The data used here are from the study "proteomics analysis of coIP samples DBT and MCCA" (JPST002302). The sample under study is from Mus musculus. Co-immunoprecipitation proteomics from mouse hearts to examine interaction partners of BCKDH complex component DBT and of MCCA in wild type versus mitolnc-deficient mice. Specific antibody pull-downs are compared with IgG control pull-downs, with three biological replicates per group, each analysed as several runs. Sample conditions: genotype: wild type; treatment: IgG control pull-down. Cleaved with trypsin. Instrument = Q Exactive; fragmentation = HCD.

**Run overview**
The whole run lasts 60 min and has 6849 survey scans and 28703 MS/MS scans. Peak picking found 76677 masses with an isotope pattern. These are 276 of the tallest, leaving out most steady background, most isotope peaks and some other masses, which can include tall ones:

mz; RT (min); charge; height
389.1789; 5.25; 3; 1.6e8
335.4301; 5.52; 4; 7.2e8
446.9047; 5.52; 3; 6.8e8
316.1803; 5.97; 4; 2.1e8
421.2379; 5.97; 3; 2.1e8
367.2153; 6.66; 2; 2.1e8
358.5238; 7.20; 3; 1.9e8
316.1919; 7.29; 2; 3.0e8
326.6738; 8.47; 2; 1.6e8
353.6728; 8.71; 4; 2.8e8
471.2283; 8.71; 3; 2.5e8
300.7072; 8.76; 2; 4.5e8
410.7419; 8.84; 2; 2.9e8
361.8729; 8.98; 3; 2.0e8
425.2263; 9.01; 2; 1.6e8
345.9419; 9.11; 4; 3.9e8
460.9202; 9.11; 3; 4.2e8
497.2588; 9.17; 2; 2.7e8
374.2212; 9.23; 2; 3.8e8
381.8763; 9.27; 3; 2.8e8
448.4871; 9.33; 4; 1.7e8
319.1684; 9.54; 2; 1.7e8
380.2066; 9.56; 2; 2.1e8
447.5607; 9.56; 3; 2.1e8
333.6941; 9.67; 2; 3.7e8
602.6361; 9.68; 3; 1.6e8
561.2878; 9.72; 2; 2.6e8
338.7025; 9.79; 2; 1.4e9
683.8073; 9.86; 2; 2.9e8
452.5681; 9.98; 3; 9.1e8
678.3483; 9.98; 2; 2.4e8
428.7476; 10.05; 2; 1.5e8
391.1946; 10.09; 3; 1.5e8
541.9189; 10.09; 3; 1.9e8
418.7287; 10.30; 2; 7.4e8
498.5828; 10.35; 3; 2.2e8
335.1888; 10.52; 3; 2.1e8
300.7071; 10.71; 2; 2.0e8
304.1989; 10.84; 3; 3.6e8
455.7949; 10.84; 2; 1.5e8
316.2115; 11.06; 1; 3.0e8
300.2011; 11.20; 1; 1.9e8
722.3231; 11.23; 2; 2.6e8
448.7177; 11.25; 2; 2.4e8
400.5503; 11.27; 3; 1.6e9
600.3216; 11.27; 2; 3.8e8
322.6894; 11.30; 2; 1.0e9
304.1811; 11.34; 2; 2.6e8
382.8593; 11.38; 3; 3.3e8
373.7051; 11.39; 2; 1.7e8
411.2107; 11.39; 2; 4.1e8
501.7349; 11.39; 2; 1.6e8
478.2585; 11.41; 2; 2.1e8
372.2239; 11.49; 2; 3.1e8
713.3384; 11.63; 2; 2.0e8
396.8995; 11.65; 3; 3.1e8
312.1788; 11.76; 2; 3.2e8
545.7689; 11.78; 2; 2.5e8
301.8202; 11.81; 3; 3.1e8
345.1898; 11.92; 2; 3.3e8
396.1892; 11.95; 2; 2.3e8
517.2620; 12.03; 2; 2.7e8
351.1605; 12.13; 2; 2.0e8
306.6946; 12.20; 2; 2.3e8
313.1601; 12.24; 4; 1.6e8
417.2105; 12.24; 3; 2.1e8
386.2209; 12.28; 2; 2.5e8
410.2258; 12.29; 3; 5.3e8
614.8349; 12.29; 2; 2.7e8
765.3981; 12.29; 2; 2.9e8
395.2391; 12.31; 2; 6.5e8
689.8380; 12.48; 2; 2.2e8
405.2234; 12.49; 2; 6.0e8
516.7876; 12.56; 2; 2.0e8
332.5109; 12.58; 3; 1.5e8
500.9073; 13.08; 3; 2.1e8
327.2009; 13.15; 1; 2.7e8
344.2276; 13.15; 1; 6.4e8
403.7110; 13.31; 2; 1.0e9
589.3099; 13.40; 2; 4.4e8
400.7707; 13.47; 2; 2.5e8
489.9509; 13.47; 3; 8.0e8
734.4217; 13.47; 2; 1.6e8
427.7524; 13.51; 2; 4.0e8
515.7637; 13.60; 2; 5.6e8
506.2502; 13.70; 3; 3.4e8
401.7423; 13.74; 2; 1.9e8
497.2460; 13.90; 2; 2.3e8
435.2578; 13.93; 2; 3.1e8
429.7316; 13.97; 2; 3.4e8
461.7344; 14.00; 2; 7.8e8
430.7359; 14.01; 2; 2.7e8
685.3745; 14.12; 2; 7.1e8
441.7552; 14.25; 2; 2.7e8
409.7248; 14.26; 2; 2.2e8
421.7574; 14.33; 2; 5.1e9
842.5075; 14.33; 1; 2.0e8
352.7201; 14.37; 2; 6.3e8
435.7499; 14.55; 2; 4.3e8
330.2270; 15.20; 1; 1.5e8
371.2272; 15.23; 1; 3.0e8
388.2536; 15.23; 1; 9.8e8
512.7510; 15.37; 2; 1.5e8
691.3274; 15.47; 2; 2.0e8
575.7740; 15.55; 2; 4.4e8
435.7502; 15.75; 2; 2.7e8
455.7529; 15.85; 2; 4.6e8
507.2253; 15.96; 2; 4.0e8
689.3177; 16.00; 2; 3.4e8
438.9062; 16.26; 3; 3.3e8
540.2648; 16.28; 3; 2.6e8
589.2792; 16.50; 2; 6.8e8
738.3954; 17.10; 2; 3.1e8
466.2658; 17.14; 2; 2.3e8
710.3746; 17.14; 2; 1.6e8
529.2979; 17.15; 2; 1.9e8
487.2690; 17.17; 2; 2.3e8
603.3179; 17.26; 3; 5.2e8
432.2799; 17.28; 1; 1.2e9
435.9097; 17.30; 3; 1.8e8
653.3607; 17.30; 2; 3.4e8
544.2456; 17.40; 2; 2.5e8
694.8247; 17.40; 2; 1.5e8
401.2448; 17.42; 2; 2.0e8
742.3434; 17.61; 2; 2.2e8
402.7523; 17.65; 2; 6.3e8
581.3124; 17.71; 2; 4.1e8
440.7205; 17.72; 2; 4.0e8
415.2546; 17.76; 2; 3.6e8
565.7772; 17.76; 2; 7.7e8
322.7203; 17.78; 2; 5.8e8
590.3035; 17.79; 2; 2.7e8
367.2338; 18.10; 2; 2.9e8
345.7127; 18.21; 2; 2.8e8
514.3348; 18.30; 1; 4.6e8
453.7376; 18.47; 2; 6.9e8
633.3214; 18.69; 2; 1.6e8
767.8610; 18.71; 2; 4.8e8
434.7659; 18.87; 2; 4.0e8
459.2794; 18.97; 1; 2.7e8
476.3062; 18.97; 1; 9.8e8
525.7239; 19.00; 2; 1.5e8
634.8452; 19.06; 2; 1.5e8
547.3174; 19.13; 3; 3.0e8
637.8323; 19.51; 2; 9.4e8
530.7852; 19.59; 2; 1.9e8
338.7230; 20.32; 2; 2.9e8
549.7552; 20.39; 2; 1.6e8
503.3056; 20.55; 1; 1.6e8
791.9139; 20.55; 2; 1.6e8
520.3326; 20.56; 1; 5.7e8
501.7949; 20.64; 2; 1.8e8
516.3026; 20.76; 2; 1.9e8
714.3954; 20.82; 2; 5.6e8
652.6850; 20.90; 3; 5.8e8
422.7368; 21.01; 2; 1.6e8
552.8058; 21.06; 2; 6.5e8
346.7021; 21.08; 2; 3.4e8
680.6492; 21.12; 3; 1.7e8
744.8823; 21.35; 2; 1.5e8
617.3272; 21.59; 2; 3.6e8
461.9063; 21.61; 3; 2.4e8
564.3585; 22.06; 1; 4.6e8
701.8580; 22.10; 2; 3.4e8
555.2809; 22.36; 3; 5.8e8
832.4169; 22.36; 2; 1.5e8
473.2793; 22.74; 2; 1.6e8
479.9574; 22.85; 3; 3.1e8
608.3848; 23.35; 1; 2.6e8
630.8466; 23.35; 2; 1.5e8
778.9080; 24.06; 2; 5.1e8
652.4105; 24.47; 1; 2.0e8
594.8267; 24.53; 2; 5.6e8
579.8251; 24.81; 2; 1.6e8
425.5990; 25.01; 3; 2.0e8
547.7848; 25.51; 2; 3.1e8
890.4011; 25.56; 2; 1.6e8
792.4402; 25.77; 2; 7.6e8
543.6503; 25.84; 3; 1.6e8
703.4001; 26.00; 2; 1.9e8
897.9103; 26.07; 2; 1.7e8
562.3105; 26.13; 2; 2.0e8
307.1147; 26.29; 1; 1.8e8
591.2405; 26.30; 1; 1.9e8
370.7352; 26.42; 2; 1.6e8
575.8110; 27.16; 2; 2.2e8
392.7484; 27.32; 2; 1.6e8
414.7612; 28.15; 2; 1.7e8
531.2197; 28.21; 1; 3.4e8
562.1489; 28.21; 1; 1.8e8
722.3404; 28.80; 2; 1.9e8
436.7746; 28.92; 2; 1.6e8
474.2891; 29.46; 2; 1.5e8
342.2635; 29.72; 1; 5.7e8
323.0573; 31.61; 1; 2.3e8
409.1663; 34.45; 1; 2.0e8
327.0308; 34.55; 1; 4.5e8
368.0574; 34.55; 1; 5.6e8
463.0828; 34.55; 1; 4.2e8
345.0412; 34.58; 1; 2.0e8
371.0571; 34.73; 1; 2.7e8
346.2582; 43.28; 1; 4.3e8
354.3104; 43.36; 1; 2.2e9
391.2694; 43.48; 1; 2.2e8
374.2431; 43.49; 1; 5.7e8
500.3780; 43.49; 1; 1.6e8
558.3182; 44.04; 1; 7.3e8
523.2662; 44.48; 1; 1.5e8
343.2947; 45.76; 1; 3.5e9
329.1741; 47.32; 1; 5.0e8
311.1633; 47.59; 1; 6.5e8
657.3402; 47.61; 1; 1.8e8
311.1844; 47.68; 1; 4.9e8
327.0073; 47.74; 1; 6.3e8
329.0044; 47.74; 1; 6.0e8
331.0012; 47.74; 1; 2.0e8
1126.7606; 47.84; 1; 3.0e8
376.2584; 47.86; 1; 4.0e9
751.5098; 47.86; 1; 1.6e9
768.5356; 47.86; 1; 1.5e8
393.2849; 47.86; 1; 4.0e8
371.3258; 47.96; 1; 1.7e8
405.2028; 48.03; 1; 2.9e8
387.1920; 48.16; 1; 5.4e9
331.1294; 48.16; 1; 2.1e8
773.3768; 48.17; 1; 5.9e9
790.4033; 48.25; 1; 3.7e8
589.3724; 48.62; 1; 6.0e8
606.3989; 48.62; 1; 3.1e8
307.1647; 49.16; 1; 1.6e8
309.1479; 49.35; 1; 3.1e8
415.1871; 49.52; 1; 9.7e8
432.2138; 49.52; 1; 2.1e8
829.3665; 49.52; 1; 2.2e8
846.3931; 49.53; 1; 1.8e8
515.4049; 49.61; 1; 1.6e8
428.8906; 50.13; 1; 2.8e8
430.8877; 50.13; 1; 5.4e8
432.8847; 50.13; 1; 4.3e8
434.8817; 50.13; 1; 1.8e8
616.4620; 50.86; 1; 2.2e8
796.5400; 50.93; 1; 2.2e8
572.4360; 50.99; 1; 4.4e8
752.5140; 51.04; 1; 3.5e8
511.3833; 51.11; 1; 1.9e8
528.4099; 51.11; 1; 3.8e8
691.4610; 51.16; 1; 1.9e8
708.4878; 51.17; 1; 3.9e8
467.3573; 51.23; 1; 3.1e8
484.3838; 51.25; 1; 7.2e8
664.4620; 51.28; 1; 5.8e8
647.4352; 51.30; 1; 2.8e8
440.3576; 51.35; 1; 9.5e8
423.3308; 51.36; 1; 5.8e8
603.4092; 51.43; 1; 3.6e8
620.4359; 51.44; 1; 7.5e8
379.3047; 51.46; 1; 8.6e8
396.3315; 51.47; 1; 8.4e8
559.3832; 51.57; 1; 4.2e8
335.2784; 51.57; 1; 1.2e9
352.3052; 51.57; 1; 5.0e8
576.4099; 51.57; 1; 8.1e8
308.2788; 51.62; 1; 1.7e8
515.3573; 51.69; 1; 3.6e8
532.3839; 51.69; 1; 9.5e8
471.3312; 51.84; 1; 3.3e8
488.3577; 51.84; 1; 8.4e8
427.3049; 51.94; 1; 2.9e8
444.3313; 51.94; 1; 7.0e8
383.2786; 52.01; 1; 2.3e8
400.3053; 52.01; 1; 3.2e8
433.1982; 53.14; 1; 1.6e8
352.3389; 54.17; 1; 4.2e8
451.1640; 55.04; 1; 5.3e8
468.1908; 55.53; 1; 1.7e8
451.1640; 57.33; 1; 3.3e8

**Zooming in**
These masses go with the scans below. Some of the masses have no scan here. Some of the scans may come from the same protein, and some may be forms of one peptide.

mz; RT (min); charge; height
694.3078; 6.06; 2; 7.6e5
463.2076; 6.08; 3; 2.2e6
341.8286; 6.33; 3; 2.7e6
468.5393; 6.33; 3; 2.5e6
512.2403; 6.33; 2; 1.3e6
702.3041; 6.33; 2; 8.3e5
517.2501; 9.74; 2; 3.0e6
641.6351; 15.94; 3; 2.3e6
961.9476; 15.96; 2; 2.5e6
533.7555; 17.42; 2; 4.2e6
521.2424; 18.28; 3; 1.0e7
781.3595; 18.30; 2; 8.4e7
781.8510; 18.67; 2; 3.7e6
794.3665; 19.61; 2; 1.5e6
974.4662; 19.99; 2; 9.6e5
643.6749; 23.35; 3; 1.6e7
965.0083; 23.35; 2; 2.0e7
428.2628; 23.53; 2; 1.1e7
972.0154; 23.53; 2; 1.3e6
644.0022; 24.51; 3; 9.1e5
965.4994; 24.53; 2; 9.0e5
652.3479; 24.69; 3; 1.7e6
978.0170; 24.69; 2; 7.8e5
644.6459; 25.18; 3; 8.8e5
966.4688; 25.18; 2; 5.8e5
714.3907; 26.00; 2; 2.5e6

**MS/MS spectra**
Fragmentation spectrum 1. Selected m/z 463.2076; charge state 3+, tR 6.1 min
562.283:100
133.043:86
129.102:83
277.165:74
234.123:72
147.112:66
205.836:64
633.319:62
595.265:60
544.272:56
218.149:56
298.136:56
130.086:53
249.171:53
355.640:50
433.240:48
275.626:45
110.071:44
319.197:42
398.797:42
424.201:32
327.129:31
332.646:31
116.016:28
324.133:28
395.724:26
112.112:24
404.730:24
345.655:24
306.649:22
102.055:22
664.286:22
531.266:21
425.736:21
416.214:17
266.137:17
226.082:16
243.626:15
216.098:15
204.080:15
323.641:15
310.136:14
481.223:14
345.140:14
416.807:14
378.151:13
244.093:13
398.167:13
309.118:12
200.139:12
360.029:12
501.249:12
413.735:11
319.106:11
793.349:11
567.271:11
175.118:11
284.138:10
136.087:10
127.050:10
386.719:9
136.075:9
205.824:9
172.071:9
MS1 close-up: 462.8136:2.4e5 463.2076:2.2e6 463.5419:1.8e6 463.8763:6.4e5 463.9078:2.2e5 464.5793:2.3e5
ID: [Delta:H(2)C(2)]-IHM[Oxidation]GNC[Carbamidomethyl]AENTAK [probable]
Source protein: Acetyl-CoA acetyltransferase, mitochondrial (Acat1, Q8QZT1)
Annotated peaks: immonium E at 102.055, immonium H at 110.071, a1+ at 112.112, y1-H2O+ at 129.102, y1-NH3+ at 130.086, immonium C(cam) at 133.043, y1+ at 147.112, int(GN) at 172.071, y2-H2O+ at 200.139, int(NT) at 216.098, y2+ at 218.149, int(EN-H2O) at 226.082, int(EN) at 244.093, a2+ at 249.171, b2+ at 277.165, b5++ at 298.136, int(M[Oxidation]GN) at 319.106, y3+ at 319.197, int(ENT-H2O) at 327.129, int(ENT) at 345.140, b6++ at 378.151, y4-NH3+ at 416.214, b3+ at 424.201, y4+ at 433.240, b4+ at 481.223, b5-CH4SO+ at 531.266, y5-H2O+ at 544.272, y5+ at 562.283, a5+ at 567.271, b5+ at 595.265, y6+ at 633.319, y7+ at 793.349

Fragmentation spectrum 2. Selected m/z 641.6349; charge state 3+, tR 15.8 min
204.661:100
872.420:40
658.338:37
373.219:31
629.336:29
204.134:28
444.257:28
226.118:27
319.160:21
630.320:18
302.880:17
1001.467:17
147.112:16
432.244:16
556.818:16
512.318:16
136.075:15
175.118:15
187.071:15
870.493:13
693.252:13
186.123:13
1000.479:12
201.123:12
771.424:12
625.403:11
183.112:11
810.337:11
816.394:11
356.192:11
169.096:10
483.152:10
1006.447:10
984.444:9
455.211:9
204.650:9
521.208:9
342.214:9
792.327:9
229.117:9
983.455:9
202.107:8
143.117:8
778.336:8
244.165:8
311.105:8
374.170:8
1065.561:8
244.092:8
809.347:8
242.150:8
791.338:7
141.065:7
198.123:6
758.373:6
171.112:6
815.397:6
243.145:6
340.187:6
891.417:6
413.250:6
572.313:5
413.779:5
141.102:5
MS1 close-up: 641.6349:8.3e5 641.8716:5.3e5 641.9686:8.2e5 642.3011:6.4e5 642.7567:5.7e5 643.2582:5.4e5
ID: EVYM[Oxidation]GNVIQ[Deamidated]GGEGQAPTR [favoured] / EVYM[Oxidation]GN[Deamidated]VIQGGEGQAPTR [outside chance]
Source protein: Acetyl-CoA acetyltransferase, mitochondrial (Acat1, Q8QZT1)
Annotated peaks for the leading candidate: immonium Y at 136.075, y1+ at 175.118, a2+ at 201.123, b2+ at 229.117, int(Q[Deamidated]GG) at 244.092, y3-NH3+ at 356.192, y3+ at 373.219, b3-H2O+ at 374.170, y4+ at 444.257, b4-H2O+ at 521.208, y5+ at 572.313, y6+ at 629.336, b6-NH3+ at 693.252, y7+ at 758.373, b7-H2O+ at 791.338, b7-NH3+ at 792.327, b7+ at 809.347, y8+ at 815.397, y9+ at 872.420, y10-H2O+ at 983.455, y10-NH3+ at 984.444, y10+ at 1001.467

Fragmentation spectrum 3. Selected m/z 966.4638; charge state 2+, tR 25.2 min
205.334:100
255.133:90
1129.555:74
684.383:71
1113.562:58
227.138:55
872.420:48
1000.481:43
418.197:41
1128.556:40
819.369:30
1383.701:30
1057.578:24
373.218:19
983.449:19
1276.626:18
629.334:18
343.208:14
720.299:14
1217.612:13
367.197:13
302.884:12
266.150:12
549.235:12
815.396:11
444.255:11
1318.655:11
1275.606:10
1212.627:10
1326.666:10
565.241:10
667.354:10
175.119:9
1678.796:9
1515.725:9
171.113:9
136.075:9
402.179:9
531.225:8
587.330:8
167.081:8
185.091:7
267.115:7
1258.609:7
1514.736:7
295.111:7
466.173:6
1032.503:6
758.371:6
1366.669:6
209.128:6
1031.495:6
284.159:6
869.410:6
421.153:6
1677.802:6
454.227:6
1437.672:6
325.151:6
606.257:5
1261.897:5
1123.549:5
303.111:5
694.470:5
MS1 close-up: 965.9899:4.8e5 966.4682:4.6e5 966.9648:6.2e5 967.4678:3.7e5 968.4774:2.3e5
ID: [Delta:H(2)C(2)]-EVYMGNVIQGGEGQAPTR [probable]
Source protein: Acetyl-CoA acetyltransferase, mitochondrial (Acat1, Q8QZT1)
Annotated peaks: immonium Y at 136.075, y1+ at 175.119, a2+ at 227.138, b2+ at 255.133, int(YM-CO) at 267.115, int(YM) at 295.111, int(MGN) at 303.111, y3+ at 373.218, int(MGNV) at 402.179, b3+ at 418.197, y4+ at 444.255, int(YMGN) at 466.173, b4-H2O+ at 531.225, b4+ at 549.235, b5+ at 606.257, y6+ at 629.334, b6+ at 720.299, y7+ at 758.371, y8+ at 815.396, b7+ at 819.369, y9+ at 872.420, y10-NH3+ at 983.449, y10+ at 1000.481, y11+ at 1113.562, y12+ at 1212.627, y13+ at 1326.666, y14-NH3+ at 1366.669, y14+ at 1383.701, y15+ at 1514.736, y16+ at 1677.802, y16+ iso1 at 1678.796

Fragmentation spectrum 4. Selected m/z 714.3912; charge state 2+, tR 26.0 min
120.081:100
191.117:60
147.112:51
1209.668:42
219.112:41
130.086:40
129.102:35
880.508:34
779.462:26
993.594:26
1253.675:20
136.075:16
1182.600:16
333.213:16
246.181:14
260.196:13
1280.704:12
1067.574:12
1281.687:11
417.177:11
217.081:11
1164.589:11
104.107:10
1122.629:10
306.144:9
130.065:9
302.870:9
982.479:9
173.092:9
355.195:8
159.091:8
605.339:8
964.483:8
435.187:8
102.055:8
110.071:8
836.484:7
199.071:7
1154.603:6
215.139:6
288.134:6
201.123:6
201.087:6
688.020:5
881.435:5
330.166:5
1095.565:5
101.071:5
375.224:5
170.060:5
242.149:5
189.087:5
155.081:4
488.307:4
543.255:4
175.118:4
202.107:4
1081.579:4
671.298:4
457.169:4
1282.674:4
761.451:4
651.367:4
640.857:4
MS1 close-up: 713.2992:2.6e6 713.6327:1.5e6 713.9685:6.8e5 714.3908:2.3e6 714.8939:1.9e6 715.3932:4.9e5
ID: not identified

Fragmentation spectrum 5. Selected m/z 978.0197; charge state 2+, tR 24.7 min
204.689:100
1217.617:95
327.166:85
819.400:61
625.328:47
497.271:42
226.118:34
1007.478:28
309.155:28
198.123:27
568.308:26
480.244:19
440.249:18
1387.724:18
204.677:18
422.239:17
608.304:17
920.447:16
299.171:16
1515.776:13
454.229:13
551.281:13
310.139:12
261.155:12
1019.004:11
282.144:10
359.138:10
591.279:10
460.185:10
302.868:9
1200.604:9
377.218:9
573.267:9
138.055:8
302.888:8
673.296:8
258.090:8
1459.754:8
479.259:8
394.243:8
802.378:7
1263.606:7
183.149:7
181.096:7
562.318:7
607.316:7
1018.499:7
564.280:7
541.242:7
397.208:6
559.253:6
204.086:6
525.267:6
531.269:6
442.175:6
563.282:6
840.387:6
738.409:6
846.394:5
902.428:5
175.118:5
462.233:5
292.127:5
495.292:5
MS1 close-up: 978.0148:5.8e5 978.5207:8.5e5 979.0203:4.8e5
ID: [Delta:H(2)C(2)]-QATLGAGLPISTPC[Carbamidomethyl]TTVNK [probable]
Source protein: Acetyl-CoA acetyltransferase, mitochondrial (Acat1, Q8QZT1)
Annotated peaks: a2+ at 198.123, b2+ at 226.118, int(PC[Carbamidomethyl]) at 258.090, y2+ at 261.155, a3+ at 299.171, b3-H2O+ at 309.155, b3-NH3+ at 310.139, b3+ at 327.166, int(TPC[Carbamidomethyl]) at 359.138, b4-H2O+ at 422.239, b4+ at 440.249, int(TPC[Carbamidomethyl]T) at 460.185, b5-H2O+ at 479.259, b5-NH3+ at 480.244, b5+ at 497.271, b6-NH3+ at 551.281, int(PC[Carbamidomethyl]TTV) at 559.253, y5+ at 562.318, b6+ at 568.308, b7-H2O+ at 607.316, b7-NH3+ at 608.304, b7+ at 625.328, int(PC[Carbamidomethyl]TTVN) at 673.296, b8+ at 738.409, y7-NH3+ at 802.378, y7+ at 819.400, y8+ at 920.447, y9+ at 1007.478, y11+ at 1217.617, y13+ at 1387.724, y15+ at 1515.776

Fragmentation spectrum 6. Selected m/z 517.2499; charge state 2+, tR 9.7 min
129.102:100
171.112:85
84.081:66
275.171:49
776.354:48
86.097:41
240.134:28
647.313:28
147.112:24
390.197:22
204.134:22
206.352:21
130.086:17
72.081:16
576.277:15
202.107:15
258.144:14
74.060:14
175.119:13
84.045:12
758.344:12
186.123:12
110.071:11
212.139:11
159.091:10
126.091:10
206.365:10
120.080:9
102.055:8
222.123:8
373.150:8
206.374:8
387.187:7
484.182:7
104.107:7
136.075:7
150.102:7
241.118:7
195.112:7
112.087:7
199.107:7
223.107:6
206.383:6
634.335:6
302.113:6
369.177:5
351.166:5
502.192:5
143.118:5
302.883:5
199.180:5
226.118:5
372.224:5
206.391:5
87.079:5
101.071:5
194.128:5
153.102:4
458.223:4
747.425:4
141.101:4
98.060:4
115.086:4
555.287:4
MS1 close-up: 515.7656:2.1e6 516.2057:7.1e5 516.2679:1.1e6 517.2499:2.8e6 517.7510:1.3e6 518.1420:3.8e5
ID: [Acetyl]-SKEAWDAGK [probable]
Source protein: Acetyl-CoA acetyltransferase, mitochondrial (Acat1, Q8QZT1)
Annotated peaks: immonium E-H2O at 84.045, immonium K-NH3 at 84.081, a1+ at 102.055, y1-H2O+ at 129.102, y1-NH3+ at 130.086, y1+ at 147.112, immonium W at 159.091, y2-H2O+ at 186.123, y2+ at 204.134, b2-H2O+ at 240.134, b2-NH3+ at 241.118, b2+ at 258.144, y3+ at 275.171, b3-H2O+ at 369.177, int(AWD) at 373.150, b3+ at 387.187, y4+ at 390.197, b4+ at 458.223, int(EAWD) at 502.192, y5+ at 576.277, y6+ at 647.313, y7-H2O+ at 758.344, y7+ at 776.354

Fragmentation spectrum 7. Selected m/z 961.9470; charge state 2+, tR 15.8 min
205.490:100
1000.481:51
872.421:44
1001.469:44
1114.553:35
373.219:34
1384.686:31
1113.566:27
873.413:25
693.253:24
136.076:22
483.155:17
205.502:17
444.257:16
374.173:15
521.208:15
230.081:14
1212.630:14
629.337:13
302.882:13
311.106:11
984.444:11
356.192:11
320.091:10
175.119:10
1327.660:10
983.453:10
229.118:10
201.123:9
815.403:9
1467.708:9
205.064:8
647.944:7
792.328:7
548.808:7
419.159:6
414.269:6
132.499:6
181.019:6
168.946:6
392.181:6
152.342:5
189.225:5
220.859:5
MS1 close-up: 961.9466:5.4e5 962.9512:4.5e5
ID: EVYM[Oxidation]GN[Deamidated]VIQGGEGQAPTR [outside chance]
Source protein: Acetyl-CoA acetyltransferase, mitochondrial (Acat1, Q8QZT1), if the peptide is right
Annotated peaks: immonium Y at 136.076, y1+ at 175.119, a2+ at 201.123, int(M[Oxidation]G) at 205.064, b2+ at 229.118, int(YM[Oxidation]) at 311.106, int(M[Oxidation]GN[Deamidated]) at 320.091, y3-NH3+ at 356.192, y3+ at 373.219, b3-H2O+ at 374.173, b3+ at 392.181, int(M[Oxidation]GN[Deamidated]V) at 419.159, y4+ at 444.257, int(YM[Oxidation]GN[Deamidated]) at 483.155, b4-H2O+ at 521.208, y6+ at 629.337, b6-H2O+ at 693.253, b7-H2O+ at 792.328, y8+ at 815.403, y9+ at 872.421, y10-NH3+ at 983.453, y10+ at 1000.481, y11+ at 1113.566, y12+ at 1212.630, y13+ at 1327.660, y14+ at 1384.686

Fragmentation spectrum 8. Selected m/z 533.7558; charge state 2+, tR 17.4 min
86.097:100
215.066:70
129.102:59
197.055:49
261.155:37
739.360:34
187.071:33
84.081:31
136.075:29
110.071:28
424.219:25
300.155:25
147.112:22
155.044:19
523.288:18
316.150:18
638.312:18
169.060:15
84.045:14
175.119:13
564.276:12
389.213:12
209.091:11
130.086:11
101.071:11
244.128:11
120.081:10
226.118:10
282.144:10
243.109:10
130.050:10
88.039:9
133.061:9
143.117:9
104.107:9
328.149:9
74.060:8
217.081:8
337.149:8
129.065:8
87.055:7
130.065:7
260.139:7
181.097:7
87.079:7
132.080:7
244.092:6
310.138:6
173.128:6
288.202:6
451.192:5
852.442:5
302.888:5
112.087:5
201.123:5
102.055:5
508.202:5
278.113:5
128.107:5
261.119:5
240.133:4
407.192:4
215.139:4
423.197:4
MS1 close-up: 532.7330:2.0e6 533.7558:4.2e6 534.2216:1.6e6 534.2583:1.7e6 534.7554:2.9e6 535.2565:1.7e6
ID: [Acetyl]-DGLTDVYNK [probable]
Source protein: Acetyl-CoA acetyltransferase, mitochondrial (Acat1, Q8QZT1)
Annotated peaks: immonium T at 74.060, immonium K-NH3 at 84.081, immonium L/I at 86.097, immonium N at 87.055, immonium D at 88.039, y1-H2O+ at 129.102, a1+ at 130.050, y1-NH3+ at 130.086, immonium Y at 136.075, y1+ at 147.112, a2+ at 187.071, b2-H2O+ at 197.055, b2+ at 215.066, int(LT) at 215.139, int(TD) at 217.081, y2-NH3+ at 244.128, y2+ at 261.155, int(YN) at 278.113, a3+ at 300.155, b3-H2O+ at 310.138, int(TDV) at 316.150, b3+ at 328.149, y3-NH3+ at 407.192, y3+ at 424.219, y4+ at 523.288, y5+ at 638.312, y6+ at 739.360, y7+ at 852.442

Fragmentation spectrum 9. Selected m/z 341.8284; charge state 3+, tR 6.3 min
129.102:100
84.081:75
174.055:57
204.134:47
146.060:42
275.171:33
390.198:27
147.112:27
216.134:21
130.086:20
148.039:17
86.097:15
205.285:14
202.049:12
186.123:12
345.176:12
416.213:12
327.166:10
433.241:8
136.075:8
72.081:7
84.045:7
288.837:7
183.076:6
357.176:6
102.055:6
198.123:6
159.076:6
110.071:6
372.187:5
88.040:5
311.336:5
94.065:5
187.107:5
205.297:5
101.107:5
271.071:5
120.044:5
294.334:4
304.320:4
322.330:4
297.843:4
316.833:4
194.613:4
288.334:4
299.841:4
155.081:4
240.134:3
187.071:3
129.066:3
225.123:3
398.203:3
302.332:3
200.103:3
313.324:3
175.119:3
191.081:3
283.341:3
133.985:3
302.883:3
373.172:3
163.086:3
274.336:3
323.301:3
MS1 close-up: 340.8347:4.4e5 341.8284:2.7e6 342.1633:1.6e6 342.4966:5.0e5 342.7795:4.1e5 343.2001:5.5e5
Compared with scan 6, this peptide measures about 10.02 Da lighter. Recurring here: scan 6's y1+, y2+, y3+ and y4+.
ID: SKEAW[Dioxidation]DAGK [probable]
Source protein: Acetyl-CoA acetyltransferase, mitochondrial (Acat1, Q8QZT1)
Annotated peaks: immonium E-H2O at 84.045, immonium K-NH3 at 84.081, immonium D at 88.040, immonium K at 101.107, immonium E at 102.055, y1-H2O+ at 129.102, y1-NH3+ at 130.086, y1+ at 147.112, y2-H2O+ at 186.123, y2-NH3+ at 187.107, b2-H2O+ at 198.123, y2+ at 204.134, b2+ at 216.134, y3+ at 275.171, b3-H2O+ at 327.166, b3+ at 345.176, y4-H2O+ at 372.187, y4-NH3+ at 373.172, y4+ at 390.198, b4-H2O+ at 398.203, b4+ at 416.213

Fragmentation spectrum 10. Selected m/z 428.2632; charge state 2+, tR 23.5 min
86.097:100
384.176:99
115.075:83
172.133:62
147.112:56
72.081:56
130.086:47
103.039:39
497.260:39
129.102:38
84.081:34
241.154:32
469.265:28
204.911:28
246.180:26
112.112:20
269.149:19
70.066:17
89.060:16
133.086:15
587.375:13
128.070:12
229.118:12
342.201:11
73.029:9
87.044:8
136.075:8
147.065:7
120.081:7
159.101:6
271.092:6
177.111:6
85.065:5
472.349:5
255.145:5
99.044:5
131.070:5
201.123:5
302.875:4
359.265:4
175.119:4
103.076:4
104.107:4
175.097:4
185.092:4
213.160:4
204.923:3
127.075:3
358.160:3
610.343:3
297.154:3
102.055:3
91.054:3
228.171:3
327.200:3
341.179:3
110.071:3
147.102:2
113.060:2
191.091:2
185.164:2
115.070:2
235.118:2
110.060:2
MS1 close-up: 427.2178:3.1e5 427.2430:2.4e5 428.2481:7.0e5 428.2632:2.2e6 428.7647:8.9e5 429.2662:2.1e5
ID: [Delta:H(2)C(2)]-LEDLIVK [probable]
Source protein: Acetyl-CoA acetyltransferase, mitochondrial (Acat1, Q8QZT1)
Annotated peaks: immonium V at 72.081, immonium K-NH3 at 84.081, immonium L/I at 86.097, immonium E at 102.055, a1+ at 112.112, y1-H2O+ at 129.102, y1-NH3+ at 130.086, y1+ at 147.112, int(IV-CO) at 185.164, int(DL-CO) at 201.123, int(IV) at 213.160, y2-H2O+ at 228.171, int(DL) at 229.118, a2+ at 241.154, y2+ at 246.180, b2+ at 269.149, int(DLI) at 342.201, int(EDL) at 358.160, y3+ at 359.265, b3+ at 384.176, a4+ at 469.265, y4+ at 472.349, b4+ at 497.260, y5+ at 587.375, b5+ at 610.343

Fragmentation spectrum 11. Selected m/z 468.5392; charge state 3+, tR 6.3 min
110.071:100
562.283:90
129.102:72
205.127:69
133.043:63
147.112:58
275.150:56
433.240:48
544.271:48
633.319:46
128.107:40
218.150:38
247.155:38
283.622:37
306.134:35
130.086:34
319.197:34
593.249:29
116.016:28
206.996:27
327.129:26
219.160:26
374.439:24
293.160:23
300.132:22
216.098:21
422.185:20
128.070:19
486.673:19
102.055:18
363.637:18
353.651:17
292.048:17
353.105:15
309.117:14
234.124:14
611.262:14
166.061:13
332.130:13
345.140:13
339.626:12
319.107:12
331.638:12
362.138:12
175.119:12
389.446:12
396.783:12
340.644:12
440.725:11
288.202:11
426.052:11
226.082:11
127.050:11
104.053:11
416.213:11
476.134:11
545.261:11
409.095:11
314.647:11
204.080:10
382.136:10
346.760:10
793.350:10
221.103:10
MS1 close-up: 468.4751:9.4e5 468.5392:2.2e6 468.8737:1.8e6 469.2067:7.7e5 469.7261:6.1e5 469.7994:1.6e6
Against scan 1, this peptide measures about 15.99 Da heavier. Shared peaks include that scan's y1+, y2+, y3+, y4+, y5+, y6+ and y7+. Moved by the same mass, divided by the ion's charge: scan 1's b2+ to 293.160, b5+ to 611.262, b5++ to 306.134.
ID: [Acetyl]-IHM[Oxidation]GNC[Carbamidomethyl]AENTAK [probable]
Source protein: Acetyl-CoA acetyltransferase, mitochondrial (Acat1, Q8QZT1)
Annotated peaks: immonium E at 102.055, immonium M at 104.053, immonium H at 110.071, a1+ at 128.107, y1-H2O+ at 129.102, y1-NH3+ at 130.086, immonium C(cam) at 133.043, y1+ at 147.112, int(NT) at 216.098, y2+ at 218.150, b2-H2O+ at 275.150, b2+ at 293.160, b5++ at 306.134, int(M[Oxidation]GN) at 319.107, y3+ at 319.197, int(ENT-H2O) at 327.129, int(ENT) at 345.140, y4-NH3+ at 416.213, b3-H2O+ at 422.185, y4+ at 433.240, y5-H2O+ at 544.271, y5-NH3+ at 545.261, y5+ at 562.283, b5-H2O+ at 593.249, b5+ at 611.262, y6+ at 633.319, y7+ at 793.350

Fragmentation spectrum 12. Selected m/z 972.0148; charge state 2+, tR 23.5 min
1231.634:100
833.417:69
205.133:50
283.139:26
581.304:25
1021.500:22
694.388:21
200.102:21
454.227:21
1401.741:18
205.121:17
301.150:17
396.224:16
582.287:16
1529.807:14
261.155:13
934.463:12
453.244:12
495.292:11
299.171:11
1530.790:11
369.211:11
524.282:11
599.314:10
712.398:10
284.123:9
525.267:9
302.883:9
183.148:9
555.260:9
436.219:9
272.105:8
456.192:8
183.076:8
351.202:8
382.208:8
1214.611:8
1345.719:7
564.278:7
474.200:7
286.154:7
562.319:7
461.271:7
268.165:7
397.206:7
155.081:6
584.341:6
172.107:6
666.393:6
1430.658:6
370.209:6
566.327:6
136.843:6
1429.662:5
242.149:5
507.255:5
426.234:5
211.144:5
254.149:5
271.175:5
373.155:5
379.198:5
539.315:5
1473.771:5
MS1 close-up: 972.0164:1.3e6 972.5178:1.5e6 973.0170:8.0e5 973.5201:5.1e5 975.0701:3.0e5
ID: QATLGAGLPISTPC[Propionamide]TTVNK [favoured]
Source protein: Acetyl-CoA acetyltransferase, mitochondrial (Acat1, Q8QZT1), if the peptide is right
Annotated peaks: a2+ at 172.107, b2-NH3+ at 183.076, int(LP-CO) at 183.148, b2+ at 200.102, int(LP) at 211.144, int(LGA) at 242.149, y2+ at 261.155, int(GLP) at 268.165, int(PC[Propionamide]) at 272.105, b3-H2O+ at 283.139, b3-NH3+ at 284.123, int(LGAG) at 299.171, b3+ at 301.150, int(TPC[Propionamide]) at 373.155, b4-H2O+ at 396.224, b4-NH3+ at 397.206, b5-H2O+ at 453.244, b5-NH3+ at 454.227, y4+ at 461.271, int(TPC[Propionamide]T) at 474.200, b6-H2O+ at 524.282, b6-NH3+ at 525.267, y5+ at 562.319, b7-H2O+ at 581.304, b7-NH3+ at 582.287, b7+ at 599.314, b8-H2O+ at 694.388, b8+ at 712.398, y7+ at 833.417, y8+ at 934.463, y9+ at 1021.500, y11-NH3+ at 1214.611, y11+ at 1231.634, y13+ at 1401.741, y15+ at 1529.807

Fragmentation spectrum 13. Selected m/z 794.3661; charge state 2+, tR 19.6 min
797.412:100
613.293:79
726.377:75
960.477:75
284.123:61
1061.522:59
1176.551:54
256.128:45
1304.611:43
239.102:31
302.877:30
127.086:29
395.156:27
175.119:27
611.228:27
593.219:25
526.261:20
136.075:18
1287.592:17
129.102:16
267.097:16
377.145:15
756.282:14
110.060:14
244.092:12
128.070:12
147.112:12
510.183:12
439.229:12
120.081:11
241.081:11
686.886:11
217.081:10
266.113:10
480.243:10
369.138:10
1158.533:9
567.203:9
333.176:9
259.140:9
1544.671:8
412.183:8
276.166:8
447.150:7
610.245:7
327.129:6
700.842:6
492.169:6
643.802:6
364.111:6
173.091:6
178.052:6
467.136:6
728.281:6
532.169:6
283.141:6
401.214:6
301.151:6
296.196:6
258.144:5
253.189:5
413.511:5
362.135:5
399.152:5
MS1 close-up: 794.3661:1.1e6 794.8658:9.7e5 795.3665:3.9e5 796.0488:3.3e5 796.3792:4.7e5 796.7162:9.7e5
ID: no confident match

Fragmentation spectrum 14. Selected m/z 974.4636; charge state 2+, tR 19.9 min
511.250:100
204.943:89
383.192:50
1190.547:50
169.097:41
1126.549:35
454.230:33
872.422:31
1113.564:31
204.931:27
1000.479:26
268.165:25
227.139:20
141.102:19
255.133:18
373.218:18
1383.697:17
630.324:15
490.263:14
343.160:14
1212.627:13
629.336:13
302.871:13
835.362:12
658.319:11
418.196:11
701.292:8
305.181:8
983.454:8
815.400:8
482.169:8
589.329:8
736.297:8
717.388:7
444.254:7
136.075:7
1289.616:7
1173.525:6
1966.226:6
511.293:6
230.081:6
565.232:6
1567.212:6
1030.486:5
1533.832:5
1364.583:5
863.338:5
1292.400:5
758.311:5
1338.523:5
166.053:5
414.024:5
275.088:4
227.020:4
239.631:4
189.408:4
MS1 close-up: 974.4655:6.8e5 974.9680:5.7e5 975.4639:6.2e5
Relative to scan 3, this peptide measures about 16.00 Da heavier. The peaks in common include scan 3's y4+, y6+, y8+, y9+, y10+, y11+, y12+ and y14+. Moved by the same mass: that scan's b4+ to 565.232, b6+ to 736.297, b7+ to 835.362.
ID: [Delta:H(2)C(2)]-EVYM[Oxidation]GNVIQGGEGQAPTR [probable]
Source protein: Acetyl-CoA acetyltransferase, mitochondrial (Acat1, Q8QZT1)
Annotated peaks: immonium Y at 136.075, a2+ at 227.139, b2+ at 255.133, y3+ at 373.218, b3+ at 418.196, y4+ at 444.254, int(YM[Oxidation]GN) at 482.169, b4+ at 565.232, y6+ at 629.336, b6+ at 736.297, y8+ at 815.400, b7+ at 835.362, y9+ at 872.422, y10-NH3+ at 983.454, y10+ at 1000.479, y11+ at 1113.564, b11-CH4SO+ at 1126.549, b11-NH3+ at 1173.525, b11+ at 1190.547, y12+ at 1212.627, y14+ at 1383.697

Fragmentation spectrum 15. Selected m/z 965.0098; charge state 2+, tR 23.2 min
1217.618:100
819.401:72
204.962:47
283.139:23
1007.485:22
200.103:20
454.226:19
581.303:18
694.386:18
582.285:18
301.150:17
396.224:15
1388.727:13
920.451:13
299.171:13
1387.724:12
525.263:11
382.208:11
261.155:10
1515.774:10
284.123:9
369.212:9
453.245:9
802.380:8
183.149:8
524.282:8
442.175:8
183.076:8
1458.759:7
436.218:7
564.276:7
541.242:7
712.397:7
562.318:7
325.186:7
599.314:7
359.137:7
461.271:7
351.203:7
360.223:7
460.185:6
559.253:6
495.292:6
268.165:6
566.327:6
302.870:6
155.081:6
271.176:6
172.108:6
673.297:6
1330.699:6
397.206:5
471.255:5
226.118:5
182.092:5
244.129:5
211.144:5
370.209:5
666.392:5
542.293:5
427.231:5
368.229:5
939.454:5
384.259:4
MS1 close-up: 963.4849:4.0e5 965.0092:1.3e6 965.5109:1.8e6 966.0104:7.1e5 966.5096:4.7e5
Relative to scan 5, the neutral mass is about 26.02 Da lighter. Recurring here: that scan's y2+, y5+, y7+, y8+, y9+, y11+, y13+ and y15+. Shifted by that mass: scan 5's b2+ to 200.103, b3+ to 301.150, b5+ to 471.255, b6+ to 542.293, b7+ to 599.314.
ID: QATLGAGLPISTPC[Carbamidomethyl]TTVNK [secure]
Source protein: Acetyl-CoA acetyltransferase, mitochondrial (Acat1, Q8QZT1)
Annotated peaks: a2+ at 172.108, b2-H2O+ at 182.092, b2-NH3+ at 183.076, int(LP-CO) at 183.149, b2+ at 200.103, int(LP) at 211.144, y2-NH3+ at 244.129, y2+ at 261.155, int(GLP) at 268.165, b3-H2O+ at 283.139, b3-NH3+ at 284.123, int(LGAG) at 299.171, b3+ at 301.150, int(TPC[Carbamidomethyl]) at 359.137, y3+ at 360.223, b4-H2O+ at 396.224, b4-NH3+ at 397.206, b5-H2O+ at 453.245, b5-NH3+ at 454.226, int(TPC[Carbamidomethyl]T) at 460.185, y4+ at 461.271, b5+ at 471.255, b6-H2O+ at 524.282, b6-NH3+ at 525.263, b6+ at 542.293, int(PC[Carbamidomethyl]TTV) at 559.253, y5+ at 562.318, b7-H2O+ at 581.303, b7-NH3+ at 582.285, b7+ at 599.314, int(PC[Carbamidomethyl]TTVN) at 673.297, b8-H2O+ at 694.386, b8+ at 712.397, y7-NH3+ at 802.380, y7+ at 819.401, y8+ at 920.451, y9+ at 1007.485, y11+ at 1217.618, y12+ at 1330.699, y13+ at 1387.724, y13+ iso1 at 1388.727, y14+ at 1458.759, y15+ at 1515.774

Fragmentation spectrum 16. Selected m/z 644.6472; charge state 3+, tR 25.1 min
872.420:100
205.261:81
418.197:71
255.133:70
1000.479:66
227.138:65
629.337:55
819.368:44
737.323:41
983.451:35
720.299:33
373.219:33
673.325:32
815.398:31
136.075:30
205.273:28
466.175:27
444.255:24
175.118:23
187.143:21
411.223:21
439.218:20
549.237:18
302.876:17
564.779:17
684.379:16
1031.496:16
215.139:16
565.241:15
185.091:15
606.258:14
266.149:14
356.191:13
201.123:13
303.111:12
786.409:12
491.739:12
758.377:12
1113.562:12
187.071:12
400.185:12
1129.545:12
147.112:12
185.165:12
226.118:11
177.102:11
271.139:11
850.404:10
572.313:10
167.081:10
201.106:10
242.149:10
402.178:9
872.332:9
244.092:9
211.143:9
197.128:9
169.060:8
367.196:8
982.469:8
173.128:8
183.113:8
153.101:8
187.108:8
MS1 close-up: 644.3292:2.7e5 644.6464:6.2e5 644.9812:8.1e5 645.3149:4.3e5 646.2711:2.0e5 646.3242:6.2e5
The same neutral mass as scan 3, at another charge and at about the same time. Shared peaks include scan 3's y3+, y4+, y6+, y7+, y8+, y9+, y10+ and y11+.
ID: [Delta:H(2)C(2)]-EVYMGNVIQGGEGQAPTR [probable]
Source protein: Acetyl-CoA acetyltransferase, mitochondrial (Acat1, Q8QZT1)
Annotated peaks: immonium Y at 136.075, int(GE-H2O) at 169.060, y1+ at 175.118, int(GE) at 187.071, a2+ at 227.138, int(IQ) at 242.149, int(GGE) at 244.092, b2+ at 255.133, int(GNV) at 271.139, int(MGN) at 303.111, y3-NH3+ at 356.191, y3+ at 373.219, b3-H2O+ at 400.185, int(MGNV) at 402.178, b3+ at 418.197, y4+ at 444.255, int(YMGN) at 466.175, y10-H2O++ at 491.739, b4+ at 549.237, y5+ at 572.313, b5+ at 606.258, y6+ at 629.337, b6+ at 720.299, y7+ at 758.377, y8+ at 815.398, b7+ at 819.368, y9+ at 872.420, y10-H2O+ at 982.469, y10-NH3+ at 983.451, y10+ at 1000.479, y11+ at 1113.562

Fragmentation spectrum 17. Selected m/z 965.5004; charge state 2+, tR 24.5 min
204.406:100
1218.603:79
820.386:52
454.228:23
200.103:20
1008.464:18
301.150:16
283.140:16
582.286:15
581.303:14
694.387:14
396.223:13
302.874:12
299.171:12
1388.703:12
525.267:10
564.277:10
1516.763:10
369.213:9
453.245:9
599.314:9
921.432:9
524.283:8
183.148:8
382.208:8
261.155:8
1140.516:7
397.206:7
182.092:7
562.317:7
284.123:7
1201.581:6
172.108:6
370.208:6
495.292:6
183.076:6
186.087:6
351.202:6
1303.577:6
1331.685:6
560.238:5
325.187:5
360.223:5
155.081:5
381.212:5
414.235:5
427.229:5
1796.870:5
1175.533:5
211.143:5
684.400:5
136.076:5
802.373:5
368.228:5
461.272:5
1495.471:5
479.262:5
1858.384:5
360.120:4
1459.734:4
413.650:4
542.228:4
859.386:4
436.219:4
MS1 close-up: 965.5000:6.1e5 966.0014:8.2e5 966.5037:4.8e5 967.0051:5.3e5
ID: not identified

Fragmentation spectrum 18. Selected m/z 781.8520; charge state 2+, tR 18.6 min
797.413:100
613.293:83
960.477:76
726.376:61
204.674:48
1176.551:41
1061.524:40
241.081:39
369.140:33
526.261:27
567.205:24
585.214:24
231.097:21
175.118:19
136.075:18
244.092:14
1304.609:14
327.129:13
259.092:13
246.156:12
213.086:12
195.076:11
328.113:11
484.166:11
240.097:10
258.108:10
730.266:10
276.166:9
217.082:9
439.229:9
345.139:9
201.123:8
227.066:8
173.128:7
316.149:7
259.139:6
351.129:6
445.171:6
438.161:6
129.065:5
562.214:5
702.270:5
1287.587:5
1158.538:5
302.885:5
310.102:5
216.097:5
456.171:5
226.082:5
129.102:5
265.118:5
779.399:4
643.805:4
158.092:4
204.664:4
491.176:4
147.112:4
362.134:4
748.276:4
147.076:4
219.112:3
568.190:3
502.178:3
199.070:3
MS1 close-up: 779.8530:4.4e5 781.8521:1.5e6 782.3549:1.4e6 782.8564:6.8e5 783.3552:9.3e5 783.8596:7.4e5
ID: Q[Deamidated]EQDTYALSSYTR [secure]
Source protein: Acetyl-CoA acetyltransferase, mitochondrial (Acat1, Q8QZT1)
Annotated peaks: immonium Y at 136.075, y1-NH3+ at 158.092, int(LS-CO) at 173.128, y1+ at 175.118, int(DT-H2O) at 199.070, int(LS) at 201.123, int(QD-CO) at 216.097, int(DT) at 217.082, a2+ at 231.097, int(EQ-H2O) at 240.097, b2-H2O+ at 241.081, int(QD) at 244.092, int(EQ) at 258.108, b2+ at 259.092, y2-NH3+ at 259.139, int(TY) at 265.118, y2+ at 276.166, int(QDT-H2O) at 327.129, int(QDT) at 345.139, b3-H2O+ at 369.140, y3+ at 439.229, b4-H2O+ at 484.166, b4+ at 502.178, y4+ at 526.261, b5-H2O+ at 585.214, y5+ at 613.293, y11-H2O++ at 643.805, y6+ at 726.376, b6-H2O+ at 748.276, y7-H2O+ at 779.399, y7+ at 797.413, y8+ at 960.477, y9+ at 1061.524, y10-H2O+ at 1158.538, y10+ at 1176.551, y11-NH3+ at 1287.587, y11+ at 1304.609

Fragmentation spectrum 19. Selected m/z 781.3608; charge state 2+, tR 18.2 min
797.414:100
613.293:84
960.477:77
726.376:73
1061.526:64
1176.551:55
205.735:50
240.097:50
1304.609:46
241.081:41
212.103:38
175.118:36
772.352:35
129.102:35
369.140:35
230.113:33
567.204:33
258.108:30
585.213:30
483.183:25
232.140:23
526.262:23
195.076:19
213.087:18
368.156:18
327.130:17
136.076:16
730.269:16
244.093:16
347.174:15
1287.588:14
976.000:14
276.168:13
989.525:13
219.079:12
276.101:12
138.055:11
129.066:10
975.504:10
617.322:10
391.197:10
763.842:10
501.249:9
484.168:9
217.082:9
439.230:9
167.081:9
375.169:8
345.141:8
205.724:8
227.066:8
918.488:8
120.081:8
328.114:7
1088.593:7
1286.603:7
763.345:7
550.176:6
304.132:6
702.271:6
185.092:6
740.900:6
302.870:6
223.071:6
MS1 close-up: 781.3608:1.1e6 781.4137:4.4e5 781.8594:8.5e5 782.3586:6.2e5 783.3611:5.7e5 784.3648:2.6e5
Compared with scan 18, the neutral mass is about 0.98 Da lighter. Recurring here: scan 18's y4+, y5+, y6+, y7+, y8+, y9+, y10+ and y11+. Moved by the same mass: that scan's b2+ to 258.108.
ID: QEQDTYALSSYTR [secure]
Source protein: Acetyl-CoA acetyltransferase, mitochondrial (Acat1, Q8QZT1)
Annotated peaks: immonium Y at 136.076, y1+ at 175.118, int(DT) at 217.082, a2+ at 230.113, b2-H2O+ at 240.097, b2-NH3+ at 241.081, int(QD) at 244.093, b2+ at 258.108, y2+ at 276.168, int(QDT-H2O) at 327.130, int(QDT) at 345.141, b3-H2O+ at 368.156, b3-NH3+ at 369.140, y3+ at 439.230, b4-H2O+ at 483.183, b4-NH3+ at 484.168, y4+ at 526.262, b5-NH3+ at 585.213, y5+ at 613.293, y6+ at 726.376, p-H2O++ at 772.352, y7+ at 797.414, y8+ at 960.477, y9+ at 1061.526, y10+ at 1176.551, y11-H2O+ at 1286.603, y11-NH3+ at 1287.588, y11+ at 1304.609

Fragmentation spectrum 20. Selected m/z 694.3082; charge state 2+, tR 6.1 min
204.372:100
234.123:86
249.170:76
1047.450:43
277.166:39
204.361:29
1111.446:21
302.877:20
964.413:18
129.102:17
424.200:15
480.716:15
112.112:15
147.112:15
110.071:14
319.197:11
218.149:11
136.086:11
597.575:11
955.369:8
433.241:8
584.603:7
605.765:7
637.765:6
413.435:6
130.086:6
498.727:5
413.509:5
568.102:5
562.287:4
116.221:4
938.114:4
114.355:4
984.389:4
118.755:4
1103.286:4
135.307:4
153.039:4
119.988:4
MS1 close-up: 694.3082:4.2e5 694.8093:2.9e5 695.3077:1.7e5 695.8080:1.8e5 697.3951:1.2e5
Same neutral mass as scan 1, at another charge and at about the same time. Shared peaks include that scan's b2+, b3+, y1+, y2+, y3+, y4+ and y5+.
ID: [Delta:H(2)C(2)]-IHM[Oxidation]GNC[Carbamidomethyl]AENTAK [favoured]
Source protein: Acetyl-CoA acetyltransferase, mitochondrial (Acat1, Q8QZT1), if the peptide is right
Annotated peaks: immonium H at 110.071, a1+ at 112.112, y1-H2O+ at 129.102, y1-NH3+ at 130.086, y1+ at 147.112, y2+ at 218.149, a2+ at 249.170, b2+ at 277.166, y3+ at 319.197, b3+ at 424.200, y4+ at 433.241, y5+ at 562.287, b8+ at 955.369, y9+ at 964.413, y10-CH4SO+ at 1047.450, y10+ at 1111.446

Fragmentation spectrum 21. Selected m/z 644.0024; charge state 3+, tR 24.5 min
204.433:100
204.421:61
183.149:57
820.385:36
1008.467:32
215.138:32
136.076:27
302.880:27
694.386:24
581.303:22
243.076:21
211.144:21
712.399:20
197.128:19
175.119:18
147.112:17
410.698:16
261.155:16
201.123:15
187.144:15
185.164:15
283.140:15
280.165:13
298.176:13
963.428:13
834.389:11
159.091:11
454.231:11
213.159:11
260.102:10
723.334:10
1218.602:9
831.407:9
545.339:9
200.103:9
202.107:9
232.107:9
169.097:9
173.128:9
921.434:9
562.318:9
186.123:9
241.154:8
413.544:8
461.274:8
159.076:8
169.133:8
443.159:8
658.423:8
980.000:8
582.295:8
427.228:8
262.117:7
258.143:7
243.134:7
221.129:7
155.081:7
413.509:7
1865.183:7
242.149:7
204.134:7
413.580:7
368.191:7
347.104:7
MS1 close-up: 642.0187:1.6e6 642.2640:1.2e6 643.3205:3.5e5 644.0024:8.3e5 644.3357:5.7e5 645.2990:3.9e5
ID: none found

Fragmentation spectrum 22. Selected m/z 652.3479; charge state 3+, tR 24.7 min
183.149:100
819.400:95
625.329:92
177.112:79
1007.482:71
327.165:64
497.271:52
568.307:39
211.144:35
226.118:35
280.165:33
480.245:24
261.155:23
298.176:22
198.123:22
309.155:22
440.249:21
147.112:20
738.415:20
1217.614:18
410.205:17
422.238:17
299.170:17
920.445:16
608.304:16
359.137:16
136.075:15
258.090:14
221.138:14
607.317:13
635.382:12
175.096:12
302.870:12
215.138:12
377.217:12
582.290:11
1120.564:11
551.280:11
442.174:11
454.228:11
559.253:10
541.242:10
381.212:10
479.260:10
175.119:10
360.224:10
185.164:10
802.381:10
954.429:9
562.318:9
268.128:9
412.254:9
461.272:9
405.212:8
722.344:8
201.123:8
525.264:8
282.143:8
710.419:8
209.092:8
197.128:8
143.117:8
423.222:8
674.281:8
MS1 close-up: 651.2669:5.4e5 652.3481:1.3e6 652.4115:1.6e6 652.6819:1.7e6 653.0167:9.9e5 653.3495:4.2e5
The same neutral mass as scan 5, in a different charge state and at about the same time. Recurring here: that scan's b7+, b8+, y2+, y5+, y7+, y8+, y9+ and y11+.
ID: [Delta:H(2)C(2)]-QATLGAGLPISTPC[Carbamidomethyl]TTVNK [probable]
Source protein: Acetyl-CoA acetyltransferase, mitochondrial (Acat1, Q8QZT1)
Annotated peaks: y1+ at 147.112, int(LP-CO) at 183.149, int(TL-H2O) at 197.128, a2+ at 198.123, int(IS) at 201.123, b2-NH3+ at 209.092, int(LP) at 211.144, int(TL) at 215.138, b2+ at 226.118, int(PC[Carbamidomethyl]) at 258.090, y2+ at 261.155, int(PIS-H2O) at 280.165, int(PIS) at 298.176, a3+ at 299.170, b3-H2O+ at 309.155, b3+ at 327.165, int(TPC[Carbamidomethyl]) at 359.137, y3+ at 360.224, y7++ at 410.205, a4+ at 412.254, b4-H2O+ at 422.238, b4-NH3+ at 423.222, b4+ at 440.249, y4+ at 461.272, b5-H2O+ at 479.260, b5-NH3+ at 480.245, b5+ at 497.271, b6-NH3+ at 551.280, int(PC[Carbamidomethyl]TTV) at 559.253, y5+ at 562.318, b6+ at 568.307, b7-H2O+ at 607.317, b7-NH3+ at 608.304, b7+ at 625.329, a8+ at 710.419, y6+ at 722.344, b8+ at 738.415, y7-NH3+ at 802.381, y7+ at 819.400, y8+ at 920.445, y9+ at 1007.482, y10+ at 1120.564, y11+ at 1217.614

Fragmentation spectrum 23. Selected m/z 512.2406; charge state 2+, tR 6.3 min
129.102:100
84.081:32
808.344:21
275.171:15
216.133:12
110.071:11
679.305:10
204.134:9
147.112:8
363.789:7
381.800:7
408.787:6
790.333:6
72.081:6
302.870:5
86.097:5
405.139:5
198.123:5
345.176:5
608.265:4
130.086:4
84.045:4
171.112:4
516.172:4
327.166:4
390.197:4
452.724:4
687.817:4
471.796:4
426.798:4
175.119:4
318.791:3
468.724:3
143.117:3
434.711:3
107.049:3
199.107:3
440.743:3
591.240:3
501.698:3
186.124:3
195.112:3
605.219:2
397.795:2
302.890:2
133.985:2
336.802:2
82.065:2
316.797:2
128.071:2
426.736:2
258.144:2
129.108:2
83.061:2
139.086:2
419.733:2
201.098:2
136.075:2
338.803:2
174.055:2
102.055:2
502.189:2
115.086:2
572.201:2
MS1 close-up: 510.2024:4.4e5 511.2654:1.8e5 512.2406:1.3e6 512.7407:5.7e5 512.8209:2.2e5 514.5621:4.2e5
The same neutral mass as scan 9, at another charge and at about the same time. The peaks in common include that scan's b2+, b3+, y1+, y2+, y3+ and y4+.
ID: SKEAW[Dioxidation]DAGK [probable]
Source protein: Acetyl-CoA acetyltransferase, mitochondrial (Acat1, Q8QZT1)
Annotated peaks: immonium E-H2O at 84.045, immonium K-NH3 at 84.081, immonium E at 102.055, y1-H2O+ at 129.102, y1-NH3+ at 130.086, y1+ at 147.112, y2-H2O+ at 186.124, b2-H2O+ at 198.123, b2-NH3+ at 199.107, y2+ at 204.134, b2+ at 216.133, y3-NH3+ at 258.144, y3+ at 275.171, b3-H2O+ at 327.166, b3+ at 345.176, y4+ at 390.197, int(AW[Dioxidation]D) at 405.139, y8++ at 468.724, y5-NH3+ at 591.240, y5+ at 608.265, y6+ at 679.305, y7-H2O+ at 790.333, y7+ at 808.344

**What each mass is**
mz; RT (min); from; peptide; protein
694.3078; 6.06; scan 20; [Delta:H(2)C(2)]-IHM[Oxidation]GNC[Carbamidomethyl]AENTAK (uncertain); Acat1, if the peptide is right
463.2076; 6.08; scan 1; [Delta:H(2)C(2)]-IHM[Oxidation]GNC[Carbamidomethyl]AENTAK; Acat1
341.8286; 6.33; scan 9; SKEAW[Dioxidation]DAGK; Acat1
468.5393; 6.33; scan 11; [Acetyl]-IHM[Oxidation]GNC[Carbamidomethyl]AENTAK; Acat1
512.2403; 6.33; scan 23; SKEAW[Dioxidation]DAGK; Acat1
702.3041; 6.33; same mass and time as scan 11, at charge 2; [Acetyl]-IHM[Oxidation]GNC[Carbamidomethyl]AENTAK; Acat1
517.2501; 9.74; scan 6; [Acetyl]-SKEAWDAGK; Acat1
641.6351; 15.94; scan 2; EVYM[Oxidation]GNVIQ[Deamidated]GGEGQAPTR (site uncertain); Acat1
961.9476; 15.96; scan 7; EVYM[Oxidation]GN[Deamidated]VIQGGEGQAPTR (only a guess); Acat1, if the peptide is right
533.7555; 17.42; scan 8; [Acetyl]-DGLTDVYNK; Acat1
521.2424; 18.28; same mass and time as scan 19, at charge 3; QEQDTYALSSYTR; Acat1
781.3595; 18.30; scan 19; QEQDTYALSSYTR; Acat1
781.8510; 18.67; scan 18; Q[Deamidated]EQDTYALSSYTR; Acat1
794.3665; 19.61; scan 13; unassigned; -
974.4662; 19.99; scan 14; [Delta:H(2)C(2)]-EVYM[Oxidation]GNVIQGGEGQAPTR; Acat1
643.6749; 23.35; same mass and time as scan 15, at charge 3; QATLGAGLPISTPC[Carbamidomethyl]TTVNK; Acat1
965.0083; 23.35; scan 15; QATLGAGLPISTPC[Carbamidomethyl]TTVNK; Acat1
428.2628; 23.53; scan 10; [Delta:H(2)C(2)]-LEDLIVK; Acat1
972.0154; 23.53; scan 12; QATLGAGLPISTPC[Propionamide]TTVNK (uncertain); Acat1, if the peptide is right
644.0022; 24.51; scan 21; unassigned; -
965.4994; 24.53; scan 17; unassigned; -
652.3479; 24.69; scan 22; [Delta:H(2)C(2)]-QATLGAGLPISTPC[Carbamidomethyl]TTVNK; Acat1
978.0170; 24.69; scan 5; [Delta:H(2)C(2)]-QATLGAGLPISTPC[Carbamidomethyl]TTVNK; Acat1
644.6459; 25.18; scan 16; [Delta:H(2)C(2)]-EVYMGNVIQGGEGQAPTR; Acat1
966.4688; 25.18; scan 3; [Delta:H(2)C(2)]-EVYMGNVIQGGEGQAPTR; Acat1
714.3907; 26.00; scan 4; unassigned; -

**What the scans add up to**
- Scans 1, 2, 3, 5, 6, 8, 9, 10, 11, 14, 15, 16, 18, 19, 22 and 23: 7 peptides of Acetyl-CoA acetyltransferase, mitochondrial (Acat1, Q8QZT1). These scans cover residues 85-121, 172-199 and 206-227 of its 424 residues. Scans 7, 12 and 20 may belong here too.